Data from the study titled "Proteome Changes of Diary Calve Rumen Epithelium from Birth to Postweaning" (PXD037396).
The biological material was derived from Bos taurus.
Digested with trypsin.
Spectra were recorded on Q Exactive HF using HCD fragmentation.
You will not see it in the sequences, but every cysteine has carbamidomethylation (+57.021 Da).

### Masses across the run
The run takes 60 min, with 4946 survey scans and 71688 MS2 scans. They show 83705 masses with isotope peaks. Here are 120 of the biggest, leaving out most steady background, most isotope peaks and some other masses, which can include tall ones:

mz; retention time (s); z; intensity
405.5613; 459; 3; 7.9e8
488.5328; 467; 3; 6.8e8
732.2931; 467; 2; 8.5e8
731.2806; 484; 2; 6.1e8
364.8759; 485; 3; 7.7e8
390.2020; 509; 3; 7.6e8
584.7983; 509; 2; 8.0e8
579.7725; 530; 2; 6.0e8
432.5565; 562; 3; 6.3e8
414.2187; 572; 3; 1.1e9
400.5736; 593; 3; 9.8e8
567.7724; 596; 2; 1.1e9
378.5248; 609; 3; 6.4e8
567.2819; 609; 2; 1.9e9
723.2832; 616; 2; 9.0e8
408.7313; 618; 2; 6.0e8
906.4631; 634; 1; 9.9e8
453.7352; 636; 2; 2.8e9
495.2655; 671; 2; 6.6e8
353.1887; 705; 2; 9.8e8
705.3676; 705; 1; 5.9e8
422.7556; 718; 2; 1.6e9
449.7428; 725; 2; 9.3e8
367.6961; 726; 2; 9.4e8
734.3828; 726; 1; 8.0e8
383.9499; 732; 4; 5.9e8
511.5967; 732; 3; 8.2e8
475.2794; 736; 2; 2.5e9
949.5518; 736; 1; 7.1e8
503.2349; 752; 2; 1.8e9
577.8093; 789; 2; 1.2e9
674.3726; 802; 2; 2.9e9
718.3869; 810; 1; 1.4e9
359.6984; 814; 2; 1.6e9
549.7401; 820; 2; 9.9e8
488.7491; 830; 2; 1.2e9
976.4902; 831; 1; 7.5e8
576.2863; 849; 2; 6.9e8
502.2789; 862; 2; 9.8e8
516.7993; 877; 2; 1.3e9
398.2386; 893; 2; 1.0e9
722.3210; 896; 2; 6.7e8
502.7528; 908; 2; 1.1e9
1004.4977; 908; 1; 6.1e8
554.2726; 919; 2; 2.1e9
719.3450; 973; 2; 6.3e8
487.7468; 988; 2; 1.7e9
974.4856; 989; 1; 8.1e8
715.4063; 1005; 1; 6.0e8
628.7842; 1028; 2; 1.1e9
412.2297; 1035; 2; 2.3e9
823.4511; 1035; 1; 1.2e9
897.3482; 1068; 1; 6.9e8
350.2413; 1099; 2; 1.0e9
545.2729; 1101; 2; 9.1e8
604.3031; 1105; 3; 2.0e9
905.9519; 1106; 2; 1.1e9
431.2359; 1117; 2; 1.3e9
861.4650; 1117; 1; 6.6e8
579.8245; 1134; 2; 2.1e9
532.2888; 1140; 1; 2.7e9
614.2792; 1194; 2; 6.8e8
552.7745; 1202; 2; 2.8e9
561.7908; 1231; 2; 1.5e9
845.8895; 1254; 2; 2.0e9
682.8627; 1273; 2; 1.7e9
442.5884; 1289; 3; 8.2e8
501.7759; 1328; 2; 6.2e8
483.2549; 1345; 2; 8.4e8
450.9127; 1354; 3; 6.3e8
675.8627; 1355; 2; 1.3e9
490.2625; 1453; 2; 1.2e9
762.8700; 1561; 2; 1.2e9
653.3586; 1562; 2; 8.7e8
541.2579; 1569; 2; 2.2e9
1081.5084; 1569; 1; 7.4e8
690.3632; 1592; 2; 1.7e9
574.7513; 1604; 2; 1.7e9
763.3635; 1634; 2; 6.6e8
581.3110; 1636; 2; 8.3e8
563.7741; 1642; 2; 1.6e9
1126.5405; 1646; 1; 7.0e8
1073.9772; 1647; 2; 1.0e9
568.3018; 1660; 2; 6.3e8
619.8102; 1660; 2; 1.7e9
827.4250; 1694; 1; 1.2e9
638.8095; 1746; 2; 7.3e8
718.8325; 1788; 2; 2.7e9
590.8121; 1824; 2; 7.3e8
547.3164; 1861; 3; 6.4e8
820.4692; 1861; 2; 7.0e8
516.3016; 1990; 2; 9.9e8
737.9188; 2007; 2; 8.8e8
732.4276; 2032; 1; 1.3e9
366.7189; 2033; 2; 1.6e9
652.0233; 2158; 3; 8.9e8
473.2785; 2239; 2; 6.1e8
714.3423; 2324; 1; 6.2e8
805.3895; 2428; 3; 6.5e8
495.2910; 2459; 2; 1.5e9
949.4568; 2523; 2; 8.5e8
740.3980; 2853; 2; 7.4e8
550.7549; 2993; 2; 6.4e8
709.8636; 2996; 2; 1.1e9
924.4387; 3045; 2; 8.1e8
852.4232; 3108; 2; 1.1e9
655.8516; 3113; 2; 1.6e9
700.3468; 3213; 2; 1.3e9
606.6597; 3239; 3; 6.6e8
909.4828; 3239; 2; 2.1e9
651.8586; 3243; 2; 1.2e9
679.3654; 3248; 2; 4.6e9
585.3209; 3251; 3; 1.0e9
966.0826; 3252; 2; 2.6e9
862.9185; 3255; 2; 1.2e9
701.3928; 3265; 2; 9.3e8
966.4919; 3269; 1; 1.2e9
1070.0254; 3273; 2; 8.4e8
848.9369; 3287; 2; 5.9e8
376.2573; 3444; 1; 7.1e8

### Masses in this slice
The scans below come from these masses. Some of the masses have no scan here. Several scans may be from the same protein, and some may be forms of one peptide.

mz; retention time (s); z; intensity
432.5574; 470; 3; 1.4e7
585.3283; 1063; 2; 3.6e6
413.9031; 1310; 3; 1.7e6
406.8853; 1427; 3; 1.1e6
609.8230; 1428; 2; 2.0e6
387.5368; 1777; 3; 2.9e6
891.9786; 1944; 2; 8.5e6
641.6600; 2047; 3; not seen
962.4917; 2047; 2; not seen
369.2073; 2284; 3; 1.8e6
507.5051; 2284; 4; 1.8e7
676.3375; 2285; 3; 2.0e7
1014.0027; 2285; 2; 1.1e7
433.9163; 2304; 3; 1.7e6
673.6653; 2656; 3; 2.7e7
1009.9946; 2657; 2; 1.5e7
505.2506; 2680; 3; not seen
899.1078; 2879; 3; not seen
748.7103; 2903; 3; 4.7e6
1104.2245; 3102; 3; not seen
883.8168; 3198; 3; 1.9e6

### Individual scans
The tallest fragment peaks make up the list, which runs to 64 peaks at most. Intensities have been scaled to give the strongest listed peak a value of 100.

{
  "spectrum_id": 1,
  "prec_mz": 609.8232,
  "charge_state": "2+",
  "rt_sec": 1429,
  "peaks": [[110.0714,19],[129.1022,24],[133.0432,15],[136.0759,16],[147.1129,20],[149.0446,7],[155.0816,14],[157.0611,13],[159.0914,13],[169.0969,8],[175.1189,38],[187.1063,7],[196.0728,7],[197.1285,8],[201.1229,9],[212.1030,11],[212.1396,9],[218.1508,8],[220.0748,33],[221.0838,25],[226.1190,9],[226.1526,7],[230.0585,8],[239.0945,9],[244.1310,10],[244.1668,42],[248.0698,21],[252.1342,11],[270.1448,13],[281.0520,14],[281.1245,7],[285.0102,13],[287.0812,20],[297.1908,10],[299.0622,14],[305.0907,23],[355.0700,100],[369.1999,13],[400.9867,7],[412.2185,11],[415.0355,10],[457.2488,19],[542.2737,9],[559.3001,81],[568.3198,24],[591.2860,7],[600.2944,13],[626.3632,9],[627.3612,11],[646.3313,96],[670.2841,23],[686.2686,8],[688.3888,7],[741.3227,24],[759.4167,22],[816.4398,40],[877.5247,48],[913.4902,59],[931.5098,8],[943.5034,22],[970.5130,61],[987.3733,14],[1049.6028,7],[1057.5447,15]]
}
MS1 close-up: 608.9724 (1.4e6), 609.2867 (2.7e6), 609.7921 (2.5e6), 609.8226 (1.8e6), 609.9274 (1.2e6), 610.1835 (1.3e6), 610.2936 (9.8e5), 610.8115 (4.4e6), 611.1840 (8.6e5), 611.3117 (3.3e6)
Top candidate: M[Oxidation]KGDVDISLPK
Certainty: 90%
Protein: AHNAK nucleoprotein (AHNAK, A0A3Q1NE82)
Interpreted peaks: 244.1668 is y2 | 129.1022 is y1-H2O | 943.5034 is y9 | 147.1129 is y1 | 212.1396 is b2-CH4SO
Probable co-eluting peptide: CSGPGLSPGMVR, charge 2, m/z 609.29; its peaks: 175.1189 is y1 | 248.0698 is b2 | 305.0907 is b3 | 559.3001 is y5 | 646.3313 is y6 | 759.4167 is y7 | 816.4398 is y8 | 913.4902 is y9 | 970.5130 is y10 | 1057.5447 is y11

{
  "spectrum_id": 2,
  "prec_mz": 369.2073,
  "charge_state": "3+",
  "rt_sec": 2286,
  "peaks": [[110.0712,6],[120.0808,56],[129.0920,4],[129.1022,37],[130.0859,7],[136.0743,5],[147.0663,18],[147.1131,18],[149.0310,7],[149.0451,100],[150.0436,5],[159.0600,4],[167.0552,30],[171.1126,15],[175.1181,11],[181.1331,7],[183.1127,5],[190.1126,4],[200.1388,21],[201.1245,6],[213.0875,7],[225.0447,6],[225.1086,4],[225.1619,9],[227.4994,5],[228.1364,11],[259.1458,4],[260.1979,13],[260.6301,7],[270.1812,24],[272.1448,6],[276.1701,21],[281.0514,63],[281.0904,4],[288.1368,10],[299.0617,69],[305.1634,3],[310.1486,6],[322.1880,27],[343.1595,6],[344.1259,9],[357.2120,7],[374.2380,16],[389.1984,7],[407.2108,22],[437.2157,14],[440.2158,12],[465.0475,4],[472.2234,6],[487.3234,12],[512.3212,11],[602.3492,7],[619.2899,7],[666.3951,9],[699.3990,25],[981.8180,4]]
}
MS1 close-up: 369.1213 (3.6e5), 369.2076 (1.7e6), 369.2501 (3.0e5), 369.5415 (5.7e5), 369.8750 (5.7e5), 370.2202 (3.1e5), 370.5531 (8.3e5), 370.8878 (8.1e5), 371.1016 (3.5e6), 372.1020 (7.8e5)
Top candidate: FKMPDINIK
Certainty: 99%
Protein: AHNAK nucleoprotein (AHNAK, A0A3Q1NE82)
Interpreted peaks: 120.0808 is imm(F) | 129.1022 is y1-H2O | 699.3990 is y6 | 407.2108 is b3 | 276.1701 is b2 | 147.1131 is y1 | 374.2380 is y3 | 260.1979 is y2 | 487.3234 is y4 | 440.2158 is PDIN internal | 344.1259 is MPD internal | 357.2120 is y3-NH3 | 389.1984 is b3-H2O | 602.3492 is y5 | 619.2899 is b5 | 130.0859 is y1-NH3 | 310.1486 is b5^2 | 343.1595 is DIN internal | 472.2234 is KMPD internal | 259.1458 is b2-NH3

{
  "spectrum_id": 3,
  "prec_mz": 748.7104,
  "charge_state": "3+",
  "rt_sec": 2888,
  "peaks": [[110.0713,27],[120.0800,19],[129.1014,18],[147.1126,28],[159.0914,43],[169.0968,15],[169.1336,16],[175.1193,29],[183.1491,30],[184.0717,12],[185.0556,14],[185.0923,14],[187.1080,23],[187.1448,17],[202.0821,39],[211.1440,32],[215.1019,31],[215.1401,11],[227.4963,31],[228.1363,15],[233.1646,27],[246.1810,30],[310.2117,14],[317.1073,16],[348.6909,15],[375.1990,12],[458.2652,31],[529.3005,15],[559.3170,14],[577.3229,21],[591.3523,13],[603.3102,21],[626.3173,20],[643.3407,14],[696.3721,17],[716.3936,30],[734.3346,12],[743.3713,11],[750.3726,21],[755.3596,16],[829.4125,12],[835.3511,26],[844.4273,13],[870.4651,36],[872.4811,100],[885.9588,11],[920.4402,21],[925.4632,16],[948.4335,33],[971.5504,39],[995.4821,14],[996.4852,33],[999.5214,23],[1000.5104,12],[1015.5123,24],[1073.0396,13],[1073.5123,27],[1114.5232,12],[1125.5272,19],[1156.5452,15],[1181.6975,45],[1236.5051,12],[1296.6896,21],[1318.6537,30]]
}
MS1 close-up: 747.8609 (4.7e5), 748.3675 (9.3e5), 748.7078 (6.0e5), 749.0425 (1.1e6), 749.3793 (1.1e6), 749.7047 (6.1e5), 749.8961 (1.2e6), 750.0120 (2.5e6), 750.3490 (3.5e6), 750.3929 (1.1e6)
Top candidate: VDGGGAEVQLPSLEGGLNAPDVK with a sodium ion in place of a proton (+21.982 Da); the site is not settled
Certainty: 90%
Protein: AHNAK nucleoprotein (AHNAK, A0A3Q1NE82)
Interpreted peaks: 870.4651 is y9 | 948.4335 is b10 | 458.2652 is y4 | 215.1019 is b2 | 246.1810 is y2 | 147.1126 is y1 | 835.3511 is b9 | 1015.5123 is y21^2 | 187.1080 is a2 | 999.5214 is y10 | 920.4402 is a10 | 1296.6896 is y13 | 626.3173 is y6-NH3 | 129.1014 is y1-H2O | 696.3721 is y14-H2O^2 | 529.3005 is y5 | 228.1363 is GGL internal | 643.3407 is y6 | 1073.0396 is y22^2 | 1114.5232 is b12-H2O | 885.9588 is y17-NH3^2

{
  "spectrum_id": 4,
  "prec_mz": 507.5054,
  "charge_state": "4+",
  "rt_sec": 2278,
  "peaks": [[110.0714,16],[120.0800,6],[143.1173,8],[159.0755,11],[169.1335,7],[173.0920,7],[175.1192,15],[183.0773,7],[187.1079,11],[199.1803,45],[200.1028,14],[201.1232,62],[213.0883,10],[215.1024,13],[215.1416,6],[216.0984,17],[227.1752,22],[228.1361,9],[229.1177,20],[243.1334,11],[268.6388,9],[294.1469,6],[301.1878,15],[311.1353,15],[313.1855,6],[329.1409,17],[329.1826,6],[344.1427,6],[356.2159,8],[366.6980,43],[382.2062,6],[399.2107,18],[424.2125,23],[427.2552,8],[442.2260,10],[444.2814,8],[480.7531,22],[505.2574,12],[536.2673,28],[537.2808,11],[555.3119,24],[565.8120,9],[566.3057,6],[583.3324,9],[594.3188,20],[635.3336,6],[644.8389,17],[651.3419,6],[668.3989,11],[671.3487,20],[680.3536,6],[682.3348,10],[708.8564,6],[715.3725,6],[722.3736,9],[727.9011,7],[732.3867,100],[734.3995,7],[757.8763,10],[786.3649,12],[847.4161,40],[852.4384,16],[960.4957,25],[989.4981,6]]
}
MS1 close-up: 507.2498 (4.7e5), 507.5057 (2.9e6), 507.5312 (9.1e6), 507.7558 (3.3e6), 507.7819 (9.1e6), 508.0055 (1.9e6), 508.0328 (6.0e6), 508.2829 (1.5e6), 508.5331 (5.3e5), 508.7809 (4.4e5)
Top candidate: VDIDAPDVNVHGPDWHLK
Certainty: 90%
Protein: AHNAK nucleoprotein (AHNAK, A0A3Q1NE82)
Interpreted peaks: 110.0714 is imm(H) | 852.4384 is y7 | 215.1024 is b2 | 505.2574 is y13^3 | 187.1079 is a2 | 583.3324 is y4 | 708.8564 is y12^2 | 680.3536 is y5-H2O | 989.4981 is y8 | 651.3419 is y11^2 | 566.3057 is y4-NH3

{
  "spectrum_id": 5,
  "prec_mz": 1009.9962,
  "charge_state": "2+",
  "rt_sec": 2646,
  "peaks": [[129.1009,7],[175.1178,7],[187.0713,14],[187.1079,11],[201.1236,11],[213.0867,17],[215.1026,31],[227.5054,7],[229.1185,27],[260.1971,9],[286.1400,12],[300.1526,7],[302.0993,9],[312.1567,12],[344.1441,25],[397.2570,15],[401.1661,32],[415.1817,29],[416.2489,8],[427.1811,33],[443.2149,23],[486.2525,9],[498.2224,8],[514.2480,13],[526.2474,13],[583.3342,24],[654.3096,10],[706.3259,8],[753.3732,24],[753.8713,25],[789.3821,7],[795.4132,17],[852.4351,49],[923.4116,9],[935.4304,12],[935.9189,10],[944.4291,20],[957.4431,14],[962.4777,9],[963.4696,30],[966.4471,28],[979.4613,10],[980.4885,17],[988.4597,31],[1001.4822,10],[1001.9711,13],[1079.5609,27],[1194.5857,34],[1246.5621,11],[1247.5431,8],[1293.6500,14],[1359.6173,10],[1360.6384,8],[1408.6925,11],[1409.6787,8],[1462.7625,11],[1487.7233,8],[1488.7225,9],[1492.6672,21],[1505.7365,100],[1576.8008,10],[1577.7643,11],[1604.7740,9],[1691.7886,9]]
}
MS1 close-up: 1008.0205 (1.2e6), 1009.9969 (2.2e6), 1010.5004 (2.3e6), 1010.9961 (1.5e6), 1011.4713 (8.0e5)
Top candidate: VDIDAPDVDVQGPDWHLK
Certainty: 99%
Protein: AHNAK nucleoprotein (AHNAK, A0A3Q1NE82)
Interpreted peaks: 1505.7365 is y13 | 852.4351 is y7 | 1194.5857 is y10 | 427.1811 is PDVD internal | 215.1026 is b2 | 963.4696 is y8-NH3 | 415.1817 is DIDA internal | 229.1185 is DI internal | 1079.5609 is y9 | 344.1441 is DID internal | 753.8713 is y13^2+i | 583.3342 is y4 | 753.3732 is y13^2 | 443.2149 is b4 | 795.4132 is y6 | 980.4885 is y8 | 213.0867 is PD internal | 397.2570 is y3 | 187.0713 is DA internal | 1293.6500 is y11 | 526.2474 is PDVDV internal | 514.2480 is b5 | 312.1567 is PDV internal | 201.1236 is DI-CO internal | 1408.6925 is y12 | 187.1079 is a2 | 1001.4822 is precursor-NH3^2 | 654.3096 is PDVDVQ internal | 1488.7225 is y13-NH3 | 962.4777 is y8-H2O | 260.1971 is y2 | 1691.7886 is y15 | 486.2525 is a5 | 1487.7233 is y13-H2O | 300.1526 is IDA internal | 129.1009 is y1-H2O

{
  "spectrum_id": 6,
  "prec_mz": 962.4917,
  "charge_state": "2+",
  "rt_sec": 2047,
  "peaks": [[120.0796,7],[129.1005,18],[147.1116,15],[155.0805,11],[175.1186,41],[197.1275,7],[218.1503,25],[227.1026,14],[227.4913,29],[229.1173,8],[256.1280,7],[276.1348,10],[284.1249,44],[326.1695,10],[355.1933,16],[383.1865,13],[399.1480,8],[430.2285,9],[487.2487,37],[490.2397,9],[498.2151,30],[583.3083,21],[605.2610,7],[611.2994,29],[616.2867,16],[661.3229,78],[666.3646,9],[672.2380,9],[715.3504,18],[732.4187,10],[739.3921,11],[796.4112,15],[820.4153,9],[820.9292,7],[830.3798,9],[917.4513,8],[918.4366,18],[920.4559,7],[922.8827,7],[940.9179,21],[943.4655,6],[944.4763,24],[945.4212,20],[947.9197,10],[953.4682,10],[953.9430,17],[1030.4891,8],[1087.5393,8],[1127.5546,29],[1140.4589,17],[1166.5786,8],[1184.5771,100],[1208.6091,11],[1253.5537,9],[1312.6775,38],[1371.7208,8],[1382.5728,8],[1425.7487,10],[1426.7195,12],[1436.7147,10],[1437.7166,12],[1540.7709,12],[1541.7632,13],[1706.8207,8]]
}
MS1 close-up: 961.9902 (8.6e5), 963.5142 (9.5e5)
Top candidate: GPEVDLKGPSLDVEGPDAK selected as M+1
Certainty: 99%
Protein: AHNAK nucleoprotein (AHNAK, A0A3Q1NE82)
Interpreted peaks: 1184.5771 is y12 | 284.1249 is b3 | 1312.6775 is y13 | 487.2487 is y5 | 498.2151 is b5 | 611.2994 is b6 | 1127.5546 is y11 | 218.1503 is y2 | 944.4763 is y9+i | 583.3083 is a6 | 715.3504 is y7 | 129.1005 is y1-H2O | 355.1933 is a4 | 616.2867 is y6 | 147.1116 is y1 | 796.4112 is b8 | 227.1026 is PE internal | 383.1865 is b4 | 1541.7632 is y15+i | 1437.7166 is b14+i | 1540.7709 is y15 | 739.3921 is b7 | 1208.6091 is b12 | 155.0805 is b2 | 1436.7147 is b14 | 1425.7487 is y14 | 326.1695 is PEV internal | 953.4682 is precursor-NH3^2 | 430.2285 is y4 | 830.3798 is y8 | 820.4153 is y16^2 | 229.1173 is EV internal | 399.1480 is EGPD internal | 1030.4891 is y10 | 1166.5786 is y12-H2O | 256.1280 is a3 | 943.4655 is y9

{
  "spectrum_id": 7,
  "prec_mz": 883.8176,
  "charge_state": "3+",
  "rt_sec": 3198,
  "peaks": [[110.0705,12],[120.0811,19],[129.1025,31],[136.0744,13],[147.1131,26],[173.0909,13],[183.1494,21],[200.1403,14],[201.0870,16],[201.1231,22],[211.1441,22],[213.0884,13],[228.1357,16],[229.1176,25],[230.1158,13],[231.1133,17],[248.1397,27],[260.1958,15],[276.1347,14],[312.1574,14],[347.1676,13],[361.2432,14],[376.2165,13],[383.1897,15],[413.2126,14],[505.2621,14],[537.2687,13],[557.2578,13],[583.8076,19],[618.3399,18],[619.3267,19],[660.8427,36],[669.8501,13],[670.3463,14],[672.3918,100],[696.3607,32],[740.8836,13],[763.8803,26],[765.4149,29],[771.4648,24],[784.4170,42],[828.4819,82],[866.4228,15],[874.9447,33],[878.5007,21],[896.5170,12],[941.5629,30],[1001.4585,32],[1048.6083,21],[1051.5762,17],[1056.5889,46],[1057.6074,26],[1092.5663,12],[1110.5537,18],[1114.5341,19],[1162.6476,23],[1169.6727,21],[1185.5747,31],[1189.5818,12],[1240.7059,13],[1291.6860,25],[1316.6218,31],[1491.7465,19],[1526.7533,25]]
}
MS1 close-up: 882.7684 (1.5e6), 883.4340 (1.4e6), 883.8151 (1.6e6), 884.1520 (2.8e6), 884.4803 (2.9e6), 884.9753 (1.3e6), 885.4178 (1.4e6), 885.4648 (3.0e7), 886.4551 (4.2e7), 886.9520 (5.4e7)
Top candidate: VEGDGVKVPGIDATAALDIGVPDVTLK
Certainty: 99%
Protein: AHNAK nucleoprotein (AHNAK, A0A3Q1NE82)
Interpreted peaks: 672.3918 is y6 | 828.4819 is y8 | 1056.5889 is y10 | 784.4170 is b8 | 660.8427 is b14-H2O^2 | 696.3607 is b15-H2O^2 | 129.1025 is y1-H2O | 941.5629 is y9 | 147.1131 is y1 | 229.1176 is b2 | 771.4648 is y7 | 201.1231 is a2 | 1169.6727 is y11 | 583.8076 is b12^2 | 619.3267 is b13^2 | 1051.5762 is b11 | 383.1897 is PGID internal | 260.1958 is y2 | 361.2432 is y3 | 670.3463 is b14^2+i | 312.1574 is VPD internal | 213.0884 is PD internal | 669.8501 is b14^2 | 1240.7059 is y12 | 173.0909 is AT internal | 740.8836 is b16^2 | 557.2578 is b6

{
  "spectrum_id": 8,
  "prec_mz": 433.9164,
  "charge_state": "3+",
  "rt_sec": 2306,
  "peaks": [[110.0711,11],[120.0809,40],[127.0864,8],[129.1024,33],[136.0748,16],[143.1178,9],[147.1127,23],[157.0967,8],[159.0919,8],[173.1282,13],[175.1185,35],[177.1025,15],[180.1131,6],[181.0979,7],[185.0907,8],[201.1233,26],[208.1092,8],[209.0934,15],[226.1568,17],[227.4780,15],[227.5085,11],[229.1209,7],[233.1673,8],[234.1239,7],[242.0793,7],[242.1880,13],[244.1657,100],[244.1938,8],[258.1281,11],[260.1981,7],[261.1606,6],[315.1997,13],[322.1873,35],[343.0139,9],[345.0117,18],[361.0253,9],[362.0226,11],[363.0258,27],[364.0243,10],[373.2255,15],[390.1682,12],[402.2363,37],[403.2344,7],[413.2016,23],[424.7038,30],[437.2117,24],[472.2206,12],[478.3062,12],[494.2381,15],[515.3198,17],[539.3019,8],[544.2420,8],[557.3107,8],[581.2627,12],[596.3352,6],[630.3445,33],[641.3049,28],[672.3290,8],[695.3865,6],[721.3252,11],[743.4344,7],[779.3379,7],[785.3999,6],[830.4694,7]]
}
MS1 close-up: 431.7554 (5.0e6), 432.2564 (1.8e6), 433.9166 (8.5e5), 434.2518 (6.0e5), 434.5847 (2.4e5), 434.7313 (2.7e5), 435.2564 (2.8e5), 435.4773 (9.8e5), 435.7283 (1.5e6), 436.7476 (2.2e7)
Top candidate: LKMPSLDISAPK
Certainty: 99%
Protein: AHNAK nucleoprotein (AHNAK, A0A3Q1NE82)
Interpreted peaks: 244.1657 is y2 | 402.2363 is y4 | 129.1024 is y1-H2O | 630.3445 is y6 | 413.2016 is PSLD internal | 147.1127 is y1 | 515.3198 is y5 | 226.1568 is y2-H2O | 373.2255 is b3 | 242.1880 is b2 | 315.1997 is y3 | 557.3107 is b5 | 539.3019 is b5-H2O | 743.4344 is y7 | 830.4694 is y8

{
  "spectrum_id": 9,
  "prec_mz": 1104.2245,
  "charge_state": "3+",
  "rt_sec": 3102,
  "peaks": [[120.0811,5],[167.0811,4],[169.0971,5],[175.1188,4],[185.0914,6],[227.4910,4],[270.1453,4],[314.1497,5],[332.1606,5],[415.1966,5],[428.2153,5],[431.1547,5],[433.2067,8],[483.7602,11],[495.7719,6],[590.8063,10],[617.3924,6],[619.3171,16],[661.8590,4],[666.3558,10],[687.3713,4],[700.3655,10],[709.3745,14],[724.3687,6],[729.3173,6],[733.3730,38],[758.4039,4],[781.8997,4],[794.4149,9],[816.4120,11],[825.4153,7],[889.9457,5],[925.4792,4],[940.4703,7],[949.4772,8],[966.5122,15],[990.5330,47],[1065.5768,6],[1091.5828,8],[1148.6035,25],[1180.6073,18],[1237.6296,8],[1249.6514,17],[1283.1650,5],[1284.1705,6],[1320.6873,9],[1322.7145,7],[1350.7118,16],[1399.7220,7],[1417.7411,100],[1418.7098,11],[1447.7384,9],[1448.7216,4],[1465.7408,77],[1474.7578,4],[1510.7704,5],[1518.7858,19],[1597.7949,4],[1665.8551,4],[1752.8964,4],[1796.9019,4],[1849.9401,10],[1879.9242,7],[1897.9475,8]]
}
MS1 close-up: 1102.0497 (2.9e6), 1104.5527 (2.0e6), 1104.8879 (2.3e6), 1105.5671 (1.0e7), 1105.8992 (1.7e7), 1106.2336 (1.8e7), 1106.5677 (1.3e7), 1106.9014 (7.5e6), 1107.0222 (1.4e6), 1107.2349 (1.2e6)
Top candidate: QGFDLNAPGGEIDASLKSPDIDVNVAGPDASLK
Certainty: 60%
Protein: AHNAK nucleoprotein (AHNAK, A0A3Q1NE82), if the peptide is right
Interpreted peaks: 990.5330 is y20-NH3^2 | 949.4772 is b19^2 | 1897.9475 is b19 | 1879.9242 is b19-H2O | 940.4703 is b19-H2O^2 | 729.3173 is b7-NH3 | 1283.1650 is y26^2 | 120.0811 is imm(F) | 1510.7704 is y15 | 431.1547 is b4-NH3 | 687.3713 is y7 | 758.4039 is y8 | 1597.7949 is y16

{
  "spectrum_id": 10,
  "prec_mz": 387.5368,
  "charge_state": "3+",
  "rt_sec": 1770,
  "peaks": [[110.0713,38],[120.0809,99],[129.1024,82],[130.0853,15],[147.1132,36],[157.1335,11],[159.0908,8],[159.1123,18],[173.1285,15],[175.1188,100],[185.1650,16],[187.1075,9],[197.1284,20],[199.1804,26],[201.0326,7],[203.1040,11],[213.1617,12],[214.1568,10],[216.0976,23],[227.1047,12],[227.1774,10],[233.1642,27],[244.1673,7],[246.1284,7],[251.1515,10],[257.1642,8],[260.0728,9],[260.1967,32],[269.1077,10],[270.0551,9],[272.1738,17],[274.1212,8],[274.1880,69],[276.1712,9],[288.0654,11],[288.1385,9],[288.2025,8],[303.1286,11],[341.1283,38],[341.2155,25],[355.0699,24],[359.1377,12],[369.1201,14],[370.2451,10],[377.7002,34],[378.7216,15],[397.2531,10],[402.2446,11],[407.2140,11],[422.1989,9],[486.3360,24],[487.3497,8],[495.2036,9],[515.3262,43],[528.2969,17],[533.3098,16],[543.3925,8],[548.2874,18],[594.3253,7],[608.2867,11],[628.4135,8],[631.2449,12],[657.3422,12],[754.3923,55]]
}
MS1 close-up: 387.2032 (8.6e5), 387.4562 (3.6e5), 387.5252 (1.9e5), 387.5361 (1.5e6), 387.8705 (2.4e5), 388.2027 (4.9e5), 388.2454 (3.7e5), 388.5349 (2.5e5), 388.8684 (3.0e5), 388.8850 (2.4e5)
Top candidate: FKMPEMHLK
Certainty: 99%
Protein: AHNAK nucleoprotein (AHNAK, A0A3Q1NE82)
Interpreted peaks: 120.0809 is imm(F) | 129.1024 is y1-H2O | 754.3923 is y6 | 110.0713 is imm(H) | 147.1132 is y1 | 377.7002 is y6^2 | 260.1967 is y2 | 528.2969 is y4 | 130.0853 is y1-NH3 | 657.3422 is y5 | 407.2140 is b3 | 608.2867 is PEMHL internal | 397.2531 is y3 | 276.1712 is b2 | 495.2036 is PEMH internal

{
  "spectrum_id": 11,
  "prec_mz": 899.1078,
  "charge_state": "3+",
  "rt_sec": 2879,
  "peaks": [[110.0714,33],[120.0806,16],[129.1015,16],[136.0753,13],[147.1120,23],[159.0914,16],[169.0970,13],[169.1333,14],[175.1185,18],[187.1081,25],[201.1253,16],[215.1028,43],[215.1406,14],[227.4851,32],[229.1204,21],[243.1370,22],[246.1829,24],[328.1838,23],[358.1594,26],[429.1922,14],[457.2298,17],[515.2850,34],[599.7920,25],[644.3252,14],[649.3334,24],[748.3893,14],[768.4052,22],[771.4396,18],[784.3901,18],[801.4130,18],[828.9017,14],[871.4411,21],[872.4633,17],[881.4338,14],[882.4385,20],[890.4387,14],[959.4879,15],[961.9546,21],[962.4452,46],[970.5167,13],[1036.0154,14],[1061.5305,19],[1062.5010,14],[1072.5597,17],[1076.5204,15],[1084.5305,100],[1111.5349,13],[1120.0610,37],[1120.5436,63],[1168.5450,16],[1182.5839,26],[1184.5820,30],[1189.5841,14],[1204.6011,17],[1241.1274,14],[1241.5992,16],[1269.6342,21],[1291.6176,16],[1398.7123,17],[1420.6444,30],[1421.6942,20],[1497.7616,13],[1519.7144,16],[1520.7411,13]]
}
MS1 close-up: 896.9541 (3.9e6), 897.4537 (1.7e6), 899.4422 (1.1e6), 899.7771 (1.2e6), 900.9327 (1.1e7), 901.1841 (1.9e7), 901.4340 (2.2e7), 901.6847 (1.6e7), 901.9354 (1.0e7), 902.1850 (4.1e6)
Top candidate: VDLEAPSLDVHVESPDVNIEGPDVK with a sodium ion in place of a proton (+21.982 Da) (unlocalised)
Certainty: 90%
Protein: AHNAK nucleoprotein (AHNAK, A0A3Q1NE82)
Interpreted peaks: 1084.5305 is y20^2 | 962.4452 is b9 | 215.1028 is b2 | 1120.0610 is y21^2 | 515.2850 is y5 | 110.0714 is imm(H) | 1184.5820 is y22^2 | 358.1594 is DLE internal | 1182.5839 is y11 | 187.1081 is a2 | 599.7920 is b11^2 | 246.1829 is y2 | 649.3334 is b12^2 | 147.1120 is y1 | 328.1838 is b3 | 1269.6342 is y12 | 229.1204 is DL internal | 871.4411 is y8 | 1061.5305 is b10 | 457.2298 is b4 | 129.1015 is y1-H2O | 201.1253 is SL internal | 1036.0154 is y19^2 | 1241.1274 is y23^2 | 644.3252 is y6 | 1497.7616 is y14 | 169.0970 is AP internal | 970.5167 is y9 | 1111.5349 is y21-NH3^2

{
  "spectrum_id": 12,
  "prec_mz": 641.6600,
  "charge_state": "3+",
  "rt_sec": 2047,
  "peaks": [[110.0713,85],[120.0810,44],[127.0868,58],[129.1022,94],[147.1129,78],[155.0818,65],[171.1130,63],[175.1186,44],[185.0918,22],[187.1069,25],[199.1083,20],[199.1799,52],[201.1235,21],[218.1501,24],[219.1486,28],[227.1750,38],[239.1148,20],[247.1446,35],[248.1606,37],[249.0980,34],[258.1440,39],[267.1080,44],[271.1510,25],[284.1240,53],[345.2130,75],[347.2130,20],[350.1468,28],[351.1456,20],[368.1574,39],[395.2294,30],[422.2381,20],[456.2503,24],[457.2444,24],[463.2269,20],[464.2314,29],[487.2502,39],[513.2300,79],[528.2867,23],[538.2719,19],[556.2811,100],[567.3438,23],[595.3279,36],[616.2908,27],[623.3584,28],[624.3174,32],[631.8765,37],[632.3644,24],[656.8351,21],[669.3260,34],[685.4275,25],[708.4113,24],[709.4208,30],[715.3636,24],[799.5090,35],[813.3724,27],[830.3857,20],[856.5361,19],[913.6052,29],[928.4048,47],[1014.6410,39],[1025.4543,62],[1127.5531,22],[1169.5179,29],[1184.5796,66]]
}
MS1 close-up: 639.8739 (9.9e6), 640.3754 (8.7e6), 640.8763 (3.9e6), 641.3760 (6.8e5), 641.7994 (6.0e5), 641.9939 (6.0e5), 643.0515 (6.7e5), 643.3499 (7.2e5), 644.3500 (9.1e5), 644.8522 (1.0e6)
Top candidate: GPEVDLKGPSLDVEGPDAK
Certainty: 99%
Protein: AHNAK nucleoprotein (AHNAK, A0A3Q1NE82)
Interpreted peaks: 129.1022 is y1-H2O | 147.1129 is y1 | 1184.5796 is y12 | 155.0818 is b2 | 127.0868 is a2 | 284.1240 is b3 | 487.2502 is y5 | 616.2908 is y6 | 813.3724 is y8-NH3 | 218.1501 is y2 | 715.3636 is y7 | 1127.5531 is y11 | 656.8351 is y13^2 | 201.1235 is y2-NH3 | 830.3857 is y8

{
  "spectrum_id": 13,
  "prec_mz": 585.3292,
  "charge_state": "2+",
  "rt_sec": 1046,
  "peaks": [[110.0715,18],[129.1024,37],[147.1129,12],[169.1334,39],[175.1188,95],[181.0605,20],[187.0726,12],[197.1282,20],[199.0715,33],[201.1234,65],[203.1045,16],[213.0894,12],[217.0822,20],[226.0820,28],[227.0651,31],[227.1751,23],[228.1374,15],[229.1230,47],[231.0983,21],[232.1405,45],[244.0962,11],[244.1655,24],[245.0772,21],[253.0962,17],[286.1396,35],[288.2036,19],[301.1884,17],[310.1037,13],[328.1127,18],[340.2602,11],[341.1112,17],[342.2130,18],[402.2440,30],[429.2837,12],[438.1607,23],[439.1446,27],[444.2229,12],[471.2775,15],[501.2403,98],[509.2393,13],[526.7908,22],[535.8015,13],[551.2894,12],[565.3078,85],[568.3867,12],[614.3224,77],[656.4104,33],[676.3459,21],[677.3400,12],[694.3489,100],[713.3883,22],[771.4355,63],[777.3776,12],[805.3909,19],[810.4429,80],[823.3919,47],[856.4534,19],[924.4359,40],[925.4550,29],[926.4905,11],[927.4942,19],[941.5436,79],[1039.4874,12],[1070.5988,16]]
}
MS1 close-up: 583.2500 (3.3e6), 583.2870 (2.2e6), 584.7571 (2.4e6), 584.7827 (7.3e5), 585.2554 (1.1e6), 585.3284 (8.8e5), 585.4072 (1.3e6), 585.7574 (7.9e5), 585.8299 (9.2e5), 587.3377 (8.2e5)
Top candidate: VEGLDGGLKGPK
Certainty: 99%
Protein: AHNAK nucleoprotein (AHNAK, A0A3Q1NE82)
Interpreted peaks: 941.5436 is y10 | 201.1234 is a2 | 771.4355 is y8 | 129.1024 is y1-H2O | 286.1396 is b3 | 656.4104 is y7 | 244.1655 is y2 | 526.7908 is y11-H2O^2 | 301.1884 is y3 | 1070.5988 is y11 | 471.2775 is y10^2 | 535.8015 is y11^2 | 429.2837 is y4 | 147.1129 is y1 | 926.4905 is b10
Probable co-eluting peptide: EDTEEYNLR, charge 2, m/z 584.76; its peaks: 175.1188 is y1 | 245.0772 is b2 | 288.2036 is y2 | 402.2440 is y3 | 565.3078 is y4 | 694.3489 is y5 | 823.3919 is y6

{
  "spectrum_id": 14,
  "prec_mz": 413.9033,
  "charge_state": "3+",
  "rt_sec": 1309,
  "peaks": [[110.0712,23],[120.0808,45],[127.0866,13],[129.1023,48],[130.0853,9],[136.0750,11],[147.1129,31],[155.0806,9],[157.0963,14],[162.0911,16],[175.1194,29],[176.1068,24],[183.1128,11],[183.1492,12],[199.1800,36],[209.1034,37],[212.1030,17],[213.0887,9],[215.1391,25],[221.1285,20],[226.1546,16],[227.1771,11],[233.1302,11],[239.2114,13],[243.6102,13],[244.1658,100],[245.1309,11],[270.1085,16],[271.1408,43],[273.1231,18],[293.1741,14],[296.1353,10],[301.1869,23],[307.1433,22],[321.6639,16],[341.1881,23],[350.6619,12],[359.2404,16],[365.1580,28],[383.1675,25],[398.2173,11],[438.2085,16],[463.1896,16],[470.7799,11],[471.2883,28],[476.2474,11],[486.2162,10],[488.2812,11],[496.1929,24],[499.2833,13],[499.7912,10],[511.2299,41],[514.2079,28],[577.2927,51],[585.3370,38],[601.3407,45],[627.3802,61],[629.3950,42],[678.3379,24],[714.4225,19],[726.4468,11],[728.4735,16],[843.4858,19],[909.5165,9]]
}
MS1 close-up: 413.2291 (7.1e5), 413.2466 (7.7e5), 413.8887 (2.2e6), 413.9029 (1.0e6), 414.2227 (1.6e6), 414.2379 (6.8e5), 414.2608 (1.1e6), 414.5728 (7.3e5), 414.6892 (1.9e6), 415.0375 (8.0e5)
Top candidate: LEGPDVSLKGPK
Certainty: 99%
Protein: AHNAK nucleoprotein (AHNAK, A0A3Q1NE82)
Interpreted peaks: 244.1658 is y2 | 129.1023 is y1-H2O | 629.3950 is y6 | 147.1129 is y1 | 215.1391 is a2 | 301.1869 is y3 | 843.4858 is y8 | 226.1546 is y2-H2O | 728.4735 is y7 | 499.2833 is y10^2 | 470.7799 is y9^2 | 130.0853 is y1-NH3
Probable co-eluting peptide: AHSSMVGVNLPK, charge 3, m/z 413.89; its peaks: 209.1034 is b2 | 296.1353 is b3 | 383.1675 is b4 | 514.2079 is b5 | 627.3802 is y6 | 726.4468 is y7

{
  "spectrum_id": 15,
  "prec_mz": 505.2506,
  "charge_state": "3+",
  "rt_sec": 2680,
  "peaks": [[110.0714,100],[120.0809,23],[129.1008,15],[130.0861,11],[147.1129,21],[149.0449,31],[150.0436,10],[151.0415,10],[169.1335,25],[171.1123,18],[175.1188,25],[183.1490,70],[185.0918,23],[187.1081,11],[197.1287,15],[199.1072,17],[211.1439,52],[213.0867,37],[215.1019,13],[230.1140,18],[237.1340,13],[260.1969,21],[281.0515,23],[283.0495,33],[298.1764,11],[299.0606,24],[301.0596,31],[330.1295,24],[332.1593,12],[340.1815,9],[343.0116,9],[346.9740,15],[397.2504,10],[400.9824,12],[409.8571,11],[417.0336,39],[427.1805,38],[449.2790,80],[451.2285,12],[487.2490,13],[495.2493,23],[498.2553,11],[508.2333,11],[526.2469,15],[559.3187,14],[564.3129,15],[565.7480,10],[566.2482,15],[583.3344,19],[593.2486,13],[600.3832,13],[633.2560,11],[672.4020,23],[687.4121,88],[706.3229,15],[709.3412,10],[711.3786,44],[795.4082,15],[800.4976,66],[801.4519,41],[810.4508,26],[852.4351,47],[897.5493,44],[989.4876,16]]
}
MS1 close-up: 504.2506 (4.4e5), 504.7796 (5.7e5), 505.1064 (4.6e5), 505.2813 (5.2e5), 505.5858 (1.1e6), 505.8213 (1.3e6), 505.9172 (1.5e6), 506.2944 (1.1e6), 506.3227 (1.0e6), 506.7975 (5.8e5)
Against scan 4, this peptide measures about 513.26 Da lighter. Shared peaks include scan 4's y4, y7 and y8.
Top candidate: PDVNVHGPDWHLK
Certainty: 90%
Protein: AHNAK nucleoprotein (AHNAK, A0A3Q1NE82)
Interpreted peaks: 110.0714 is imm(H) | 852.4351 is y7 | 213.0867 is b2 | 495.2493 is y8^2 | 185.0918 is a2 | 260.1969 is y2 | 147.1129 is y1 | 583.3344 is y4 | 989.4876 is y8 | 795.4082 is y6 | 129.1008 is y1-H2O | 130.0861 is y1-NH3 | 508.2333 is b5-NH3 | 397.2504 is y3

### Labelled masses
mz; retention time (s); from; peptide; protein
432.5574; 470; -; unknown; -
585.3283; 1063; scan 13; VEGLDGGLKGPK; AHNAK
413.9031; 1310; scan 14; LEGPDVSLKGPK; AHNAK
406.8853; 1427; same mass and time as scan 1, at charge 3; M[Oxidation]KGDVDISLPK; AHNAK
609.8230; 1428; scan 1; M[Oxidation]KGDVDISLPK; AHNAK
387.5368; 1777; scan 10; FKMPEMHLK; AHNAK
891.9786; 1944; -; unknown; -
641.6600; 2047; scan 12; GPEVDLKGPSLDVEGPDAK; AHNAK
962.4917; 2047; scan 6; GPEVDLKGPSLDVEGPDAK selected as M+1; AHNAK
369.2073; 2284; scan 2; FKMPDINIK; AHNAK
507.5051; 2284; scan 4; VDIDAPDVNVHGPDWHLK; AHNAK
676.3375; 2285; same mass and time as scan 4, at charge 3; VDIDAPDVNVHGPDWHLK; AHNAK
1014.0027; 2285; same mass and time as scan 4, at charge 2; VDIDAPDVNVHGPDWHLK; AHNAK
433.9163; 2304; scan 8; LKMPSLDISAPK; AHNAK
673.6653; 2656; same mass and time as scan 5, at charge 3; VDIDAPDVDVQGPDWHLK; AHNAK
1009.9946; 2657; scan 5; VDIDAPDVDVQGPDWHLK; AHNAK
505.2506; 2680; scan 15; PDVNVHGPDWHLK; AHNAK
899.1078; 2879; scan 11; VDLEAPSLDVHVESPDVNIEGPDVK with a sodium ion in place of a proton (+21.982 Da); the site is not settled; AHNAK
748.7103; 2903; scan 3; VDGGGAEVQLPSLEGGLNAPDVK and a sodium ion in place of a proton (+21.982 Da), position not fixed by the fragments; AHNAK
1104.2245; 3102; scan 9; QGFDLNAPGGEIDASLKSPDIDVNVAGPDASLK (uncertain); AHNAK, if the peptide is right
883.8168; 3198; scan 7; VEGDGVKVPGIDATAALDIGVPDVTLK; AHNAK

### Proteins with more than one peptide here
- Scans 1, 2, 3, 4, 5, 6, 7, 8, 10, 11, 12, 13, 14 and 15: 13 peptides of AHNAK nucleoprotein (AHNAK, A0A3Q1NE82). These scans cover residues 3315-3335, 3603-3611, 3656-3673, 3784-3801, 4141-4151, 4622-4640, 4646-4657, 4691-4715, 4992-5026 and 5082-5108 of its 5640 residues. Scan 9 may belong here too.